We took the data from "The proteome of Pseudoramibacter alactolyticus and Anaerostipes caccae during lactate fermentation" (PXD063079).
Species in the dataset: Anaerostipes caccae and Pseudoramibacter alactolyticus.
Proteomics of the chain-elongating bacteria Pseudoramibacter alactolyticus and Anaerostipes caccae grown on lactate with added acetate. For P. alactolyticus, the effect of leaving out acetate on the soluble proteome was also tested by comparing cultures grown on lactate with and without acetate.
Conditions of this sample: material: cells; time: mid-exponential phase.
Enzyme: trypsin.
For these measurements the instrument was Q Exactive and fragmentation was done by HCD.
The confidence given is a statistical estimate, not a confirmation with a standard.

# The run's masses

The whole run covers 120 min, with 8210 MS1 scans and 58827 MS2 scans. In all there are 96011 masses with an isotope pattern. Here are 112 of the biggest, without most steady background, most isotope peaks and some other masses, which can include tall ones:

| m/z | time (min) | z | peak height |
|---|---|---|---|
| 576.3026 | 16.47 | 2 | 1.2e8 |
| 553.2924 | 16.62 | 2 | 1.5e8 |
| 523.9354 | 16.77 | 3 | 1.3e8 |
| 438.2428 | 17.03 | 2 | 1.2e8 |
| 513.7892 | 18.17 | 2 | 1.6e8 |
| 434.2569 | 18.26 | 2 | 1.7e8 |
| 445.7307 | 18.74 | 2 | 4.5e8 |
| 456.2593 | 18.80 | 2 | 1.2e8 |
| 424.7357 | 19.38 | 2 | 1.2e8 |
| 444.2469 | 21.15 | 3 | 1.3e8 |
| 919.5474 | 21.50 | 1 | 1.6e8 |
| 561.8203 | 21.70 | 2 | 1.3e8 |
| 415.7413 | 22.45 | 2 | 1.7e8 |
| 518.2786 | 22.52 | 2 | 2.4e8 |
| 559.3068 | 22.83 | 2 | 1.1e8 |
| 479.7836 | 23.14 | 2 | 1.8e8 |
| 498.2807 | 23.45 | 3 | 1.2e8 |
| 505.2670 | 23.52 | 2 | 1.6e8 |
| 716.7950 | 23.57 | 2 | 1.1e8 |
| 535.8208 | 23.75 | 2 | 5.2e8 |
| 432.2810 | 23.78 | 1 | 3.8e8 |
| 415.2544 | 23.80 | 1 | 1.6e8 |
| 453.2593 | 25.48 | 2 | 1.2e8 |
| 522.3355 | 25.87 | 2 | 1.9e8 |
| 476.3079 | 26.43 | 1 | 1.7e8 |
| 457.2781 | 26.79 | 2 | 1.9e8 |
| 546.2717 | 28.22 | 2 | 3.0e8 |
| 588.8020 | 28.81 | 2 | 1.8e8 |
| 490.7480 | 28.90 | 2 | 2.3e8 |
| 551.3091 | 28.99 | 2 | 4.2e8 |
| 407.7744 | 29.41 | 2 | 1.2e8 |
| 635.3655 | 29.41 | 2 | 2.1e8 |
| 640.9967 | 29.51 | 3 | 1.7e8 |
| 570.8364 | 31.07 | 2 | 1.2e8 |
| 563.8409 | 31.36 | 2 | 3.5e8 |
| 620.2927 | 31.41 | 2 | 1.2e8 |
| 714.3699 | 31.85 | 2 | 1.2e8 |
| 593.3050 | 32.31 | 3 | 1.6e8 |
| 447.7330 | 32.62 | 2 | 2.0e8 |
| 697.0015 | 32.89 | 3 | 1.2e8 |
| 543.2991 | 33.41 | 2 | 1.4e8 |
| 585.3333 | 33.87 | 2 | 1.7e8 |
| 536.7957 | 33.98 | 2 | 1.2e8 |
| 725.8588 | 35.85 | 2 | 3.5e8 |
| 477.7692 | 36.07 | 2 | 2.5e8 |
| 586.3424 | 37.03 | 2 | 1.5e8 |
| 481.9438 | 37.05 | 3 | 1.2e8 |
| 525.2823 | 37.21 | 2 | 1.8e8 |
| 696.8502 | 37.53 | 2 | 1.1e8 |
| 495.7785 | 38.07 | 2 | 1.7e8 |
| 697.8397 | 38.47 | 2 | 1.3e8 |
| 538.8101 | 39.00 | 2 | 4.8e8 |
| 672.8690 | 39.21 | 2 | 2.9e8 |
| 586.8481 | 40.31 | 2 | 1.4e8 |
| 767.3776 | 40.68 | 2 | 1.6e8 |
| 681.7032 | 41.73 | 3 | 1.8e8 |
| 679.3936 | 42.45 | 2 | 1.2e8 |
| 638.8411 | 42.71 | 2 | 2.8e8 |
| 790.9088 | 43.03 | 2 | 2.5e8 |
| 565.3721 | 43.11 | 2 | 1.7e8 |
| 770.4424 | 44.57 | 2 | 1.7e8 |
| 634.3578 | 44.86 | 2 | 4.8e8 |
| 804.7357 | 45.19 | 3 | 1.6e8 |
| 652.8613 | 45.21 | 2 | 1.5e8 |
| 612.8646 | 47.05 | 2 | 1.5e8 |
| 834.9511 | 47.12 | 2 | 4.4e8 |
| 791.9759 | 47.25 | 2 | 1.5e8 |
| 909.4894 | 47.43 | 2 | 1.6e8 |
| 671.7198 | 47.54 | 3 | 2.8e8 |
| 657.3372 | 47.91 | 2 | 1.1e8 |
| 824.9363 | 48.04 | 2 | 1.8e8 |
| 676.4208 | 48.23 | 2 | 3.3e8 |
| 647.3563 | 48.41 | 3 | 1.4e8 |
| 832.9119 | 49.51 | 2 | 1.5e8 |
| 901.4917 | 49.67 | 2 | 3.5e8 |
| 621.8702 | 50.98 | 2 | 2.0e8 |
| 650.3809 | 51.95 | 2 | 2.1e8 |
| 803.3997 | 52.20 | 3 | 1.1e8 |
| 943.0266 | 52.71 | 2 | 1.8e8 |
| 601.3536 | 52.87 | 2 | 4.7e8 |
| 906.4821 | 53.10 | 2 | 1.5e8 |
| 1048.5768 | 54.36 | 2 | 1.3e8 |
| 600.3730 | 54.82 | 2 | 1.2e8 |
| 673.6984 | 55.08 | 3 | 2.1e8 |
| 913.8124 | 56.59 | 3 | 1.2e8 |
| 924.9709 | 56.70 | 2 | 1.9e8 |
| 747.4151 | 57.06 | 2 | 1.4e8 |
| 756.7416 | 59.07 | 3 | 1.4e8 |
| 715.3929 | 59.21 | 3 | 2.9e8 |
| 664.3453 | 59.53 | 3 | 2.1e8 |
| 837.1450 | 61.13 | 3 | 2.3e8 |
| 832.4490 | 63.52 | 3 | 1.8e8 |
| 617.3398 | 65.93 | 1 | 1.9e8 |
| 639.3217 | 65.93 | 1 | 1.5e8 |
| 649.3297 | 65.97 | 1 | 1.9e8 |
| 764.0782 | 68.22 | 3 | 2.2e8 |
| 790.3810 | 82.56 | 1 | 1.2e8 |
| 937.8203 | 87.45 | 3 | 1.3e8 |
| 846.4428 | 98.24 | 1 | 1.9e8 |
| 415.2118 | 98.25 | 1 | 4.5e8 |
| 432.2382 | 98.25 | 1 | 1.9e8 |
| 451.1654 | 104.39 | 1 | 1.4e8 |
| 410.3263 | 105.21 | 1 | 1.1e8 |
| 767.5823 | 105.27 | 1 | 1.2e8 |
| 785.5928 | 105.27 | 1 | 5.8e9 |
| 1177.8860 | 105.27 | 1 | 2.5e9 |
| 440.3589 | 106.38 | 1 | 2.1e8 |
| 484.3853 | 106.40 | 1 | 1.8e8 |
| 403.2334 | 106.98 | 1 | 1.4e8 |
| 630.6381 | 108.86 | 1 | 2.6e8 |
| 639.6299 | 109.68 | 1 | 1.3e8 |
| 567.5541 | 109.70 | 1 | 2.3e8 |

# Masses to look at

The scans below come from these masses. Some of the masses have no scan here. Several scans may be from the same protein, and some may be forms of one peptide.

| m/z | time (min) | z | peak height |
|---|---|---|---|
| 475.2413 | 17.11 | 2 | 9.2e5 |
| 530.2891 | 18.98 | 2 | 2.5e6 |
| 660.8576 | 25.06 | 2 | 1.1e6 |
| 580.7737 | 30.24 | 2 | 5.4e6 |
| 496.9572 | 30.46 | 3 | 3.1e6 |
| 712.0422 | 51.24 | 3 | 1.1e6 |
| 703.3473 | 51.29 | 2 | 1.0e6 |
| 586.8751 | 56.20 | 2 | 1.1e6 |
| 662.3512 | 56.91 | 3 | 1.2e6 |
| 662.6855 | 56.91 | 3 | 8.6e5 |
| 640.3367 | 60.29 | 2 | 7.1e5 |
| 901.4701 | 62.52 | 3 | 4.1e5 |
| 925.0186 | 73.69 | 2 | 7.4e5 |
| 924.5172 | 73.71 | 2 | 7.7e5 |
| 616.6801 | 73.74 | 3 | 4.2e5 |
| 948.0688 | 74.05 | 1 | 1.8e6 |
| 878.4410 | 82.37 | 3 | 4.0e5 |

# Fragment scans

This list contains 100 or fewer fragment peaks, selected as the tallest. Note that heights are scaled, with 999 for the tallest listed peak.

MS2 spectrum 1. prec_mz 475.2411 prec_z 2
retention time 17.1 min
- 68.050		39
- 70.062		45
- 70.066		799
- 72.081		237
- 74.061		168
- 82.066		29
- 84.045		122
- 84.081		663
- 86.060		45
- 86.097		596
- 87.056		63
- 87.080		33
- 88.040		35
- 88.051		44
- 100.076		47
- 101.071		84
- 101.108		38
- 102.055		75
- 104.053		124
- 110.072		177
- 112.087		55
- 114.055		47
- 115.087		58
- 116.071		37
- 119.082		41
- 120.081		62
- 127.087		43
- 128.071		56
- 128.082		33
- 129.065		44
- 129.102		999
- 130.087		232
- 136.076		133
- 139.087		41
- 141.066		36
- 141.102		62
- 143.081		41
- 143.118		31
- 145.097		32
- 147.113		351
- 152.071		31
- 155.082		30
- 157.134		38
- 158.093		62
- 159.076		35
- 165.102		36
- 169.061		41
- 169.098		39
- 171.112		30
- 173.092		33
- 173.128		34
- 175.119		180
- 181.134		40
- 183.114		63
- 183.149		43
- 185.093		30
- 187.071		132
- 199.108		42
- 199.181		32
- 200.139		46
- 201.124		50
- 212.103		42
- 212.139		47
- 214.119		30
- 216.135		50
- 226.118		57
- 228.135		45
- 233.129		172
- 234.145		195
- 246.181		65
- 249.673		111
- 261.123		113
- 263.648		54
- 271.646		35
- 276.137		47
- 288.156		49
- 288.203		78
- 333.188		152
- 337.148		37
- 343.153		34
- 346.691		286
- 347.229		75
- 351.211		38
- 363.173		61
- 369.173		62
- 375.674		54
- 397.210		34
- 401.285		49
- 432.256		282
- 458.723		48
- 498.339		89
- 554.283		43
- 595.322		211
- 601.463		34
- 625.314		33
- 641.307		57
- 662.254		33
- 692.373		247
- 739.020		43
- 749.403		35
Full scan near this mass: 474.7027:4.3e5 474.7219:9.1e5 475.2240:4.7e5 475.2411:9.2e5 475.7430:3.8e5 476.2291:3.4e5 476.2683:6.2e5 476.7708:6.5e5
Best match: EGAPYVASR - fairly confident
From: Aspartate carbamoyltransferase (pyrB, B0MCP3, Anaerostipes caccae)
Peak identities:
mz,ion
70.066,P immonium
72.081,V immonium
84.045,E-18 immonium
102.055,a1
112.087,R-17 immonium
136.076,Y immonium
158.093,y1-17
159.076,a2
169.061,b2-18
175.119,y1
187.071,b2
226.118,internal GAP
333.188,y3
337.148,b4-18
346.691,y6^2+
432.256,y4
595.322,y5
692.373,y6

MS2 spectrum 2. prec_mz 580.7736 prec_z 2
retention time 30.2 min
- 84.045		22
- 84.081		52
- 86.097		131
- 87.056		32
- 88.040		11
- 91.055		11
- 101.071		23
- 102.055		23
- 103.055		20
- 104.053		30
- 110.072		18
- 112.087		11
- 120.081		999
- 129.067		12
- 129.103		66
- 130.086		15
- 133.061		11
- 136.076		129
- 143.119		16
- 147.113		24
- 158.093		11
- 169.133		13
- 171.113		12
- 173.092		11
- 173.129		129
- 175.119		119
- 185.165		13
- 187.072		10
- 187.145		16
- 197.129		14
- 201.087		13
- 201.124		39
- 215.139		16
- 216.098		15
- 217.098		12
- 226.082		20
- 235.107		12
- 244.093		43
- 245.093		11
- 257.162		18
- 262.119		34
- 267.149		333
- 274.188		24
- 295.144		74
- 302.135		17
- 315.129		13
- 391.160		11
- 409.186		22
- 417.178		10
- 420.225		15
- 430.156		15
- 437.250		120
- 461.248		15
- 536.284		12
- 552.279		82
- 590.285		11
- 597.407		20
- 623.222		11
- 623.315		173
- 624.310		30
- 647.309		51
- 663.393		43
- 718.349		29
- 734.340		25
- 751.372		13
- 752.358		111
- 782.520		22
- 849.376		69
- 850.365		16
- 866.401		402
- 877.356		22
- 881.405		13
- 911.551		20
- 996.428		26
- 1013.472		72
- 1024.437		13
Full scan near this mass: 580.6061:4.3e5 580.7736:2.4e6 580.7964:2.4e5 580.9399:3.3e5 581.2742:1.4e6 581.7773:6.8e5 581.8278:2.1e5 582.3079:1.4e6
Best match: FFNEADYVR - confident
From: Aspartate carbamoyltransferase (pyrB, B0MCP3, Anaerostipes caccae)
Peak identities:
mz,ion
84.045,E-18 immonium
87.056,N immonium
88.040,D immonium
102.055,E immonium
112.087,R-17 immonium
120.081,F immonium
136.076,Y immonium
158.093,y1-17
173.092,internal EA-28
175.119,y1
187.072,internal AD
201.087,internal EA
216.098,internal NE-28
226.082,internal NE-18
244.093,internal NE
257.162,y2-17
262.119,internal FN
267.149,a2
274.188,y2
295.144,b2
315.129,internal NEA
391.160,internal FNE
409.186,b3
420.225,y3-17
430.156,internal NEAD
437.250,y3
552.279,y4
623.315,y5
752.358,y6
849.376,y7-17
866.401,y7
1013.472,y8

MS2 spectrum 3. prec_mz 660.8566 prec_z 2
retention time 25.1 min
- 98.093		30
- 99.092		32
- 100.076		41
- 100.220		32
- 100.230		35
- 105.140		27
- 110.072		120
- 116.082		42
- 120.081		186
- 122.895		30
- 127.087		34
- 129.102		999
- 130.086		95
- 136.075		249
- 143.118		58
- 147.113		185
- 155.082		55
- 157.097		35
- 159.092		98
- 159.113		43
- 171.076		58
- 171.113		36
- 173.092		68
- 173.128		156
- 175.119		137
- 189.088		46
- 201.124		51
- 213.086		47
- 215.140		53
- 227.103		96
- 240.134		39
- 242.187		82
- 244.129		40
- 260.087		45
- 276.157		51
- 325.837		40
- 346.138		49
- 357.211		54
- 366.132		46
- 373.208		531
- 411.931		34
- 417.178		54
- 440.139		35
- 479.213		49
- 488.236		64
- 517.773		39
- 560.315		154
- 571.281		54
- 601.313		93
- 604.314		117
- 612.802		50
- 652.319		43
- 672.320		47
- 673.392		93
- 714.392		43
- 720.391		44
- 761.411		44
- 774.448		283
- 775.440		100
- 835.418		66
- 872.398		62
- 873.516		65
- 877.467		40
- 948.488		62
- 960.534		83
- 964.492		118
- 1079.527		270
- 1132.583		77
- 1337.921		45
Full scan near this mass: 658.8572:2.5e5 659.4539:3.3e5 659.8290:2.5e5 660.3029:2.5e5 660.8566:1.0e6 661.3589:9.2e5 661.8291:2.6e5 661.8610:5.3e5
Best match: LKDSYILDPEK - confident
From: Aspartate carbamoyltransferase (pyrB, B0MCP3, Anaerostipes caccae)
Peak identities:
mz,ion
129.102,y1-18
130.086,y1-17
136.075,Y immonium
147.113,y1
242.187,b2
276.157,y2
357.211,b3
366.132,internal DSY
373.208,y3
479.213,internal DSYI
488.236,y4
601.313,y5
604.314,y10^2+
714.392,y6
720.391,b6
877.467,y7
948.488,b8
964.492,y8
1079.527,y9

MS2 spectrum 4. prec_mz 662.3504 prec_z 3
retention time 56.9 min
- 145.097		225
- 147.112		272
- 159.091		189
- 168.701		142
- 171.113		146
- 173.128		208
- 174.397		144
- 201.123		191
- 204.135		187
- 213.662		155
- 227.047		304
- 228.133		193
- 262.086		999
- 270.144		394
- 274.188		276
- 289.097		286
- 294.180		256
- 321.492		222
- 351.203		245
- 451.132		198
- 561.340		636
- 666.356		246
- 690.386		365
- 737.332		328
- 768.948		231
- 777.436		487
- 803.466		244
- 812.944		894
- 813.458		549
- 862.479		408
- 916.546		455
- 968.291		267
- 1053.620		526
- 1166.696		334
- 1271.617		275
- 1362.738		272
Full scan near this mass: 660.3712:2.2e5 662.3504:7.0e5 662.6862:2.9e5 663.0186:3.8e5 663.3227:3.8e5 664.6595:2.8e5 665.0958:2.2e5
Best match: TC(cam)VAC(cam)GAVLHLIEPLGFK - confident
From: Putative tRNA (cytidine(34)-2'-O)-methyltransferase (ANACAC_02009, B0MEL4, Anaerostipes caccae)
Peak identities:
mz,ion
147.112,y1
171.113,internal VA
228.133,internal GAV
262.086,b2
289.097,internal AC(cam)G
294.180,y2
351.203,y3
561.340,y5
690.386,y6
777.436,y14^2+
803.466,y7
812.944,y15^2+
862.479,y16^2+
916.546,y8
1053.620,y9
1166.696,y10

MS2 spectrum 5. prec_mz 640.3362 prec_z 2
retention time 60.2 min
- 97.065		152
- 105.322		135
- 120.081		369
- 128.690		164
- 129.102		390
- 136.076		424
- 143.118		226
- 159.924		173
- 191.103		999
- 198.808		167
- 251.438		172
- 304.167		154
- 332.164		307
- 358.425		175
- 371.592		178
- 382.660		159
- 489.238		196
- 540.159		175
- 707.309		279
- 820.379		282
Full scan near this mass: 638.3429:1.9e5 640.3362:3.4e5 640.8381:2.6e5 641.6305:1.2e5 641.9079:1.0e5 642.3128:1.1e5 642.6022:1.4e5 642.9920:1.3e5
Best match: M(ox)ALIM(ox)DLLGVTA - fairly confident
From: Aspartate carbamoyltransferase (pyrB, B0MCP3, Anaerostipes caccae)
Peak identities:
mz,ion
191.103,y2
304.167,a3
332.164,b3
489.238,internal LIM(ox)D
707.309,b6
820.379,b7

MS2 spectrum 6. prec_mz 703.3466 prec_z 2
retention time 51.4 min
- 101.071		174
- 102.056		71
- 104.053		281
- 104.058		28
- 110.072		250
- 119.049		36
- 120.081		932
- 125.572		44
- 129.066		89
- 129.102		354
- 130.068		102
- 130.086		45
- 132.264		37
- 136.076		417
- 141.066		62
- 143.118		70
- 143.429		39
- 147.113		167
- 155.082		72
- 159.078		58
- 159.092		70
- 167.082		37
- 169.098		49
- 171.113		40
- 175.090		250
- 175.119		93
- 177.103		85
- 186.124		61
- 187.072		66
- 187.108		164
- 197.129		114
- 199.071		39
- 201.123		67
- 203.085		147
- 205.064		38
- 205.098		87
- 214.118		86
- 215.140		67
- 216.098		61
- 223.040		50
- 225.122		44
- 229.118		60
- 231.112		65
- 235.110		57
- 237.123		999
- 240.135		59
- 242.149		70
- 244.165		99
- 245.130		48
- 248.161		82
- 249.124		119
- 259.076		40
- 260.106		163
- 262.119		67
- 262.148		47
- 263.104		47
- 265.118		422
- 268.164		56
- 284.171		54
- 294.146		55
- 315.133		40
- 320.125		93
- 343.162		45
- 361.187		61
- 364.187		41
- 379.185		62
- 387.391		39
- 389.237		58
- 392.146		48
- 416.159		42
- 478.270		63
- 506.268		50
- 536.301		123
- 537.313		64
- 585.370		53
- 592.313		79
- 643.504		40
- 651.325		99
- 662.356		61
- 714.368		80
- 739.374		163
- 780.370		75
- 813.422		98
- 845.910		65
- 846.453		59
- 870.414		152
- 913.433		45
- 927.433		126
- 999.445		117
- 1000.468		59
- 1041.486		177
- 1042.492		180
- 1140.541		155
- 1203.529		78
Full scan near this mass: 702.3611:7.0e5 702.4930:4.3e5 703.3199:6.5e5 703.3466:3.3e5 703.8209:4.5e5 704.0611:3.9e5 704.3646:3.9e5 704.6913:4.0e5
Best match: TYVNFEDFLEK picked at isotope +1 - fairly confident
From: Putative tRNA (cytidine(34)-2'-O)-methyltransferase (ANACAC_02009, B0MEL4, Anaerostipes caccae)
Peak identities:
mz,ion
102.056,E immonium
120.081,F immonium
129.102,y1-18
130.086,y1-17
136.076,Y immonium
147.113,y1
237.123,a2
265.118,b2
361.187,internal VNF
364.187,b3
389.237,y3
536.301,y4
651.325,y5
780.370,y6
927.433,y7
1041.486,y8
1042.492,y8 isotope
1140.541,y9

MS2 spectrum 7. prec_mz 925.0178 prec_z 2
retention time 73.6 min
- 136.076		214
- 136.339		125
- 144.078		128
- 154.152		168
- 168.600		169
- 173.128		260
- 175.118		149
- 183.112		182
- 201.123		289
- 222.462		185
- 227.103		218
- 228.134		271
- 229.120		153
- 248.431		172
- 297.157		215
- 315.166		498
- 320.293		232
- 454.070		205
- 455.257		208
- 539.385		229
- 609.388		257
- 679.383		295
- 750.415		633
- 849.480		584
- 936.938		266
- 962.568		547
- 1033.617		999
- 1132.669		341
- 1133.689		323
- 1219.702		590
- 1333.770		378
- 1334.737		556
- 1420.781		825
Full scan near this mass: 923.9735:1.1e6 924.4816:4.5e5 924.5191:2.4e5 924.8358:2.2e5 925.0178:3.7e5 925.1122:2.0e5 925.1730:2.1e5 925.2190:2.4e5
Best match: SLNLSNSVAIVAYEVLR picked at isotope +1 - confident
From: Putative tRNA (cytidine(34)-2'-O)-methyltransferase (ANACAC_02009, B0MEL4, Anaerostipes caccae)
Peak identities:
mz,ion
136.076,Y immonium
173.128,a2
175.118,y1
183.112,b2-18
201.123,b2
228.134,internal LN
229.120,internal EV
297.157,b3-18
315.166,b3
679.383,y5
750.415,y6
849.480,y7
962.568,y8
1033.617,y9
1132.669,y10
1219.702,y11
1333.770,y12
1420.781,y13

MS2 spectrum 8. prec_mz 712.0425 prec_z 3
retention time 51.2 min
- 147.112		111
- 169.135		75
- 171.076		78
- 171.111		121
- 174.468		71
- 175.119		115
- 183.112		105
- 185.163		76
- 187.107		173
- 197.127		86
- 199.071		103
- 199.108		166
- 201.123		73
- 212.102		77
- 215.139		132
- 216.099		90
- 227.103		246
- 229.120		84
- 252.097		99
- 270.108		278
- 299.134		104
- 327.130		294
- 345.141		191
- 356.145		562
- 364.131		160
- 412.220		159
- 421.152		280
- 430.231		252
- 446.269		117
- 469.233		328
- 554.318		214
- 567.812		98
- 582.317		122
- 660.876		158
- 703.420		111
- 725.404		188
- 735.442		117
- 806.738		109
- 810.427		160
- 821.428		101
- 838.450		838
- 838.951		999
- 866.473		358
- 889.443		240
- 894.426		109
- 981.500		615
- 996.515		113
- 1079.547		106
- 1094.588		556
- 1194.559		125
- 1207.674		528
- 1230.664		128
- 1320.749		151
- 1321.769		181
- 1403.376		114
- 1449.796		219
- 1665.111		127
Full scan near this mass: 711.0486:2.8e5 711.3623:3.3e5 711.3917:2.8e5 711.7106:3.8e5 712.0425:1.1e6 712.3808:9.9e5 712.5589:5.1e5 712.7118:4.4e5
Best match: ESAGIPEEILLDYKETAVR picked at isotope +1 - confident
From: Putative tRNA (cytidine(34)-2'-O)-methyltransferase (ANACAC_02009, B0MEL4, Anaerostipes caccae)
Peak identities:
mz,ion
171.111,internal GI
175.119,y1
199.071,b2-18
199.108,internal PE-28
201.123,internal LD-28
216.099,internal SAG
227.103,internal PE
229.120,internal LD
270.108,b3-18
327.130,b4-18
345.141,b4
356.145,internal PEE
430.231,internal KETA
446.269,y4
469.233,internal IPEE
582.317,internal PEEIL
660.876,y11^2+
703.420,y6
725.404,y12^2+
838.450,y14^2+
838.951,y14^2+ isotope
866.473,y7
981.500,y8
1094.588,y9
1207.674,y10
1320.749,y11
1449.796,y12

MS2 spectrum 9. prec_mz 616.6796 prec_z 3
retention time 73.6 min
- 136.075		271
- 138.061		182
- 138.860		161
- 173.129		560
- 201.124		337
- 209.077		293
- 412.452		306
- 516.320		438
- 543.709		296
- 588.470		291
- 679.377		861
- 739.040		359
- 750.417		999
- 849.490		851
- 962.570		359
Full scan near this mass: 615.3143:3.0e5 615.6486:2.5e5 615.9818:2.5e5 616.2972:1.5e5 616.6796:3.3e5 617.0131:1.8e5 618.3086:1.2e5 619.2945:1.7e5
Best match: SLNLSNSVAIVAYEVLR - fairly confident
From: Putative tRNA (cytidine(34)-2'-O)-methyltransferase (ANACAC_02009, B0MEL4, Anaerostipes caccae)
Peak identities:
mz,ion
136.075,Y immonium
173.129,a2
201.124,b2
516.320,y4
679.377,y5
750.417,y6
849.490,y7
962.570,y8

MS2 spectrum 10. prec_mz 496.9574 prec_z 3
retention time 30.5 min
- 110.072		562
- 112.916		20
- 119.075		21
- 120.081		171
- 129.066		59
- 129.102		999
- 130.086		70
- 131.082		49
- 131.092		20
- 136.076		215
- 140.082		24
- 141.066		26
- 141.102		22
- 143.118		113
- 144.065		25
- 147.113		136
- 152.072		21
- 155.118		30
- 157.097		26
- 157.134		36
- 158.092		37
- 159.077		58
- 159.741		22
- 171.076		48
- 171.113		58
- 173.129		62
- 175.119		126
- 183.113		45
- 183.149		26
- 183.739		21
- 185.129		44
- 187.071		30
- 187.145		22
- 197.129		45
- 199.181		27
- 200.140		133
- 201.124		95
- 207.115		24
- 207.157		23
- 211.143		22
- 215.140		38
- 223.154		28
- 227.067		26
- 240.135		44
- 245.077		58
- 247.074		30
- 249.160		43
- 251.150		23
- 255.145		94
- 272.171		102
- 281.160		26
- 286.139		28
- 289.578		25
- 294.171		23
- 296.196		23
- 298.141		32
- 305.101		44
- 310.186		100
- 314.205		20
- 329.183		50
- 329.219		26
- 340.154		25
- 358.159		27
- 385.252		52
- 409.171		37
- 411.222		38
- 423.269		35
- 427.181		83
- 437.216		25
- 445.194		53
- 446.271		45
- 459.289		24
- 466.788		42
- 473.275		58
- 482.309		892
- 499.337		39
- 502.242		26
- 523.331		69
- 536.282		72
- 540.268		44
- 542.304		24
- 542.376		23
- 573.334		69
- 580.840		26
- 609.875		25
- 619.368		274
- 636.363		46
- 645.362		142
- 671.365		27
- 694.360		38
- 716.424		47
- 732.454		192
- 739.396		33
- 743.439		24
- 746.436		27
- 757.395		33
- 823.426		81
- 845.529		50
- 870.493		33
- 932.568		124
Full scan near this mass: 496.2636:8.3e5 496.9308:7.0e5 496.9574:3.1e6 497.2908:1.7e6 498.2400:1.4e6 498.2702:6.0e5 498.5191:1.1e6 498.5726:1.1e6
Best match: AKEDLSILHPLPR - confident
From: Aspartate carbamoyltransferase (pyrB, B0MCP3, Anaerostipes caccae)
Peak identities:
mz,ion
110.072,H immonium
158.092,y1-17
173.129,internal LS-28
175.119,y1
183.113,b2-17
183.149,internal PL-28
200.140,b2
201.124,internal LS
211.143,internal PL
223.154,internal LH-28
227.067,internal ED-18
245.077,internal ED
251.150,internal LH
255.145,y2-17
272.171,y2
296.196,internal LSI-18
310.186,y5^2+
314.205,internal LSI
329.183,b3
358.159,internal EDL
385.252,y3
423.269,y7^2+
427.181,b4-17
445.194,internal EDLS
466.788,y8^2+
473.275,y12^3+
482.309,y4
523.331,y9^2+
540.268,b5-17
580.840,y10^2+
619.368,y5
636.363,y11-18^2+
645.362,y11^2+
732.454,y6
739.396,b7-18
845.529,y7
870.493,b8
932.568,y8

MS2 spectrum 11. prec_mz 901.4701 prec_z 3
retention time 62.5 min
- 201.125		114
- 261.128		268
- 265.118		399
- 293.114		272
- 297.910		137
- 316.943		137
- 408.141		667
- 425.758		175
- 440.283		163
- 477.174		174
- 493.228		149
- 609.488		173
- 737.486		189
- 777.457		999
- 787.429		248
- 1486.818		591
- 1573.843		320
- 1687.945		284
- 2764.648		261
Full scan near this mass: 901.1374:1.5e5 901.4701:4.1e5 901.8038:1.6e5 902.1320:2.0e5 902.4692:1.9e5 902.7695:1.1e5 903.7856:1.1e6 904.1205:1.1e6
Best match: YEDISFIM(ox)ISPEELQIPEYLKK picked at isotope +1 - tentative
From: Aspartate carbamoyltransferase (pyrB, B0MCP3, Anaerostipes caccae), if the peptide is right
Peak identities:
mz,ion
201.125,internal IS
261.128,internal IM(ox)
265.118,a2
293.114,b2
408.141,b3
777.457,y6
787.429,y13^2+
1486.818,y12
1573.843,y13

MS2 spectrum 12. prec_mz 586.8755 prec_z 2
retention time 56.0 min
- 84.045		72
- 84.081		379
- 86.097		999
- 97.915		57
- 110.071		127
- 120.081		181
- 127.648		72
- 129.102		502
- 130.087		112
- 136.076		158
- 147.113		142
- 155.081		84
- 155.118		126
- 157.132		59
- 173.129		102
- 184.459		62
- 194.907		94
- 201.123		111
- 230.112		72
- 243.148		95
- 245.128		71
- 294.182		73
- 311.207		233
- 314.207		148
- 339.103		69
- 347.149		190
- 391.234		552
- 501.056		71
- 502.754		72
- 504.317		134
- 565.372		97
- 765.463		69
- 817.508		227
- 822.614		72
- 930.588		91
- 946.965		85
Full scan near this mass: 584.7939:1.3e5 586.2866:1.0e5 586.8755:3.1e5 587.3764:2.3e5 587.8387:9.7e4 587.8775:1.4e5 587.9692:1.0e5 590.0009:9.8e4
Best match: no peptide assigned

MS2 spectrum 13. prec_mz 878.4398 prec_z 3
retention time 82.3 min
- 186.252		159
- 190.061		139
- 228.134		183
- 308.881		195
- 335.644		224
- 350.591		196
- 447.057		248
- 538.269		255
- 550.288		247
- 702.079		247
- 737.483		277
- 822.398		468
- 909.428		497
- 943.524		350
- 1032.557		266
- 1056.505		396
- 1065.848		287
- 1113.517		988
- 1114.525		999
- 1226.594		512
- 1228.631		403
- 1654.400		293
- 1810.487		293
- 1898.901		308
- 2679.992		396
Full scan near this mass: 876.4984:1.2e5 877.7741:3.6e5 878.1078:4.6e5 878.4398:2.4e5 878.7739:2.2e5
Best match: LSFEAAMLELGGSVLGFSSANSSSAAK picked at isotope +2 - tentative
From: Aspartate carbamoyltransferase (pyrB, B0MCP3, Anaerostipes caccae), if the peptide is right
Peak identities:
mz,ion
228.134,internal LGG
550.288,y6
822.398,y9
909.428,y10
1056.505,y11
1113.517,y12
1114.525,y12 isotope
1226.594,y13

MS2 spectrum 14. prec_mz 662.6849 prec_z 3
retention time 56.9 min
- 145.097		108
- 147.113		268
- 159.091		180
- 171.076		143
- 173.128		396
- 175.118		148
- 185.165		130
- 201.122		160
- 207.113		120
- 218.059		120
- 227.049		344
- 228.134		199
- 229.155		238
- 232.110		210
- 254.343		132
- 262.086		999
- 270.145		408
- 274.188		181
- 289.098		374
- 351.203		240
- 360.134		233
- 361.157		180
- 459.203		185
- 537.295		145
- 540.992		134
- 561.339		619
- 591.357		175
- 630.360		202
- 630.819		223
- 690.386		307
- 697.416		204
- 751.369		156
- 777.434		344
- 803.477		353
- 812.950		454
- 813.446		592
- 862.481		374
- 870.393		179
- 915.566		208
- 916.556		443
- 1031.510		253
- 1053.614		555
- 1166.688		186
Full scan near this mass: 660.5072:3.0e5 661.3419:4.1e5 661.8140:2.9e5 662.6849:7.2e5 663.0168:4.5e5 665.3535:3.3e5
Best match: TC(cam)VAC(cam)GAVLHLIEPLGFK picked at isotope +1 - confident
From: Putative tRNA (cytidine(34)-2'-O)-methyltransferase (ANACAC_02009, B0MEL4, Anaerostipes caccae)
Peak identities:
mz,ion
147.113,y1
218.059,internal C(cam)G
228.134,internal GAV
262.086,b2
289.098,internal AC(cam)G
351.203,y3
360.134,internal AC(cam)GA
361.157,b3
561.339,y5
690.386,y6
697.416,y13^2+
777.434,y14^2+
803.477,y7
812.950,y15^2+
813.446,y15^2+ isotope
862.481,y16^2+
916.556,y8
1053.614,y9
1166.688,y10

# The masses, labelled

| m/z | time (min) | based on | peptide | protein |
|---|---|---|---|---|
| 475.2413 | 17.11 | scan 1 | EGAPYVASR | pyrB |
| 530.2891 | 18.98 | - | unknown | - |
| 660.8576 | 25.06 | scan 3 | LKDSYILDPEK | pyrB |
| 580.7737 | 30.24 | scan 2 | FFNEADYVR | pyrB |
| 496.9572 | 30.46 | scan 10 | AKEDLSILHPLPR | pyrB |
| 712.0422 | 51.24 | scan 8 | ESAGIPEEILLDYKETAVR picked at isotope +1 | Putative tRNA (cytidine(34)-2'-O)-methyltransferase (B0MEL4) |
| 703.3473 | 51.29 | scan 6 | TYVNFEDFLEK picked at isotope +1 | Putative tRNA (cytidine(34)-2'-O)-methyltransferase (B0MEL4) |
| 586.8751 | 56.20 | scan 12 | unknown | - |
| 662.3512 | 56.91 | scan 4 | TC(cam)VAC(cam)GAVLHLIEPLGFK | Putative tRNA (cytidine(34)-2'-O)-methyltransferase (B0MEL4) |
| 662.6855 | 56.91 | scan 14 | TC(cam)VAC(cam)GAVLHLIEPLGFK picked at isotope +1 | Putative tRNA (cytidine(34)-2'-O)-methyltransferase (B0MEL4) |
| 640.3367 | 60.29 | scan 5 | M(ox)ALIM(ox)DLLGVTA | pyrB |
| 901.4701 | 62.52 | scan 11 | YEDISFIM(ox)ISPEELQIPEYLKK picked at isotope +1 (uncertain) | pyrB, if the peptide is right |
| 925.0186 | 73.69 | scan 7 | SLNLSNSVAIVAYEVLR picked at isotope +1 | Putative tRNA (cytidine(34)-2'-O)-methyltransferase (B0MEL4) |
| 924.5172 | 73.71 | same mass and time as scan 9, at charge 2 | SLNLSNSVAIVAYEVLR | Putative tRNA (cytidine(34)-2'-O)-methyltransferase (B0MEL4) |
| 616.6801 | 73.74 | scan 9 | SLNLSNSVAIVAYEVLR | Putative tRNA (cytidine(34)-2'-O)-methyltransferase (B0MEL4) |
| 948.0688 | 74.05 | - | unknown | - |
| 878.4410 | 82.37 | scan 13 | LSFEAAMLELGGSVLGFSSANSSSAAK picked at isotope +2 (uncertain) | pyrB, if the peptide is right |

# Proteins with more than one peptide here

- Scans 1, 2, 3, 5 and 10: 5 peptides of Aspartate carbamoyltransferase (pyrB, B0MCP3, Anaerostipes caccae). These scans cover residues 105-113, 231-250, 254-266 and 294-305 of its 305 residues. Scans 11 and 13 may belong here too.
- Scans 4, 6, 7, 8, 9 and 14: 4 peptides of Putative tRNA (cytidine(34)-2'-O)-methyltransferase (ANACAC_02009, B0MEL4, Anaerostipes caccae). These scans cover residues 21-38, 59-69, 105-123 and 132-148 of its 166 residues.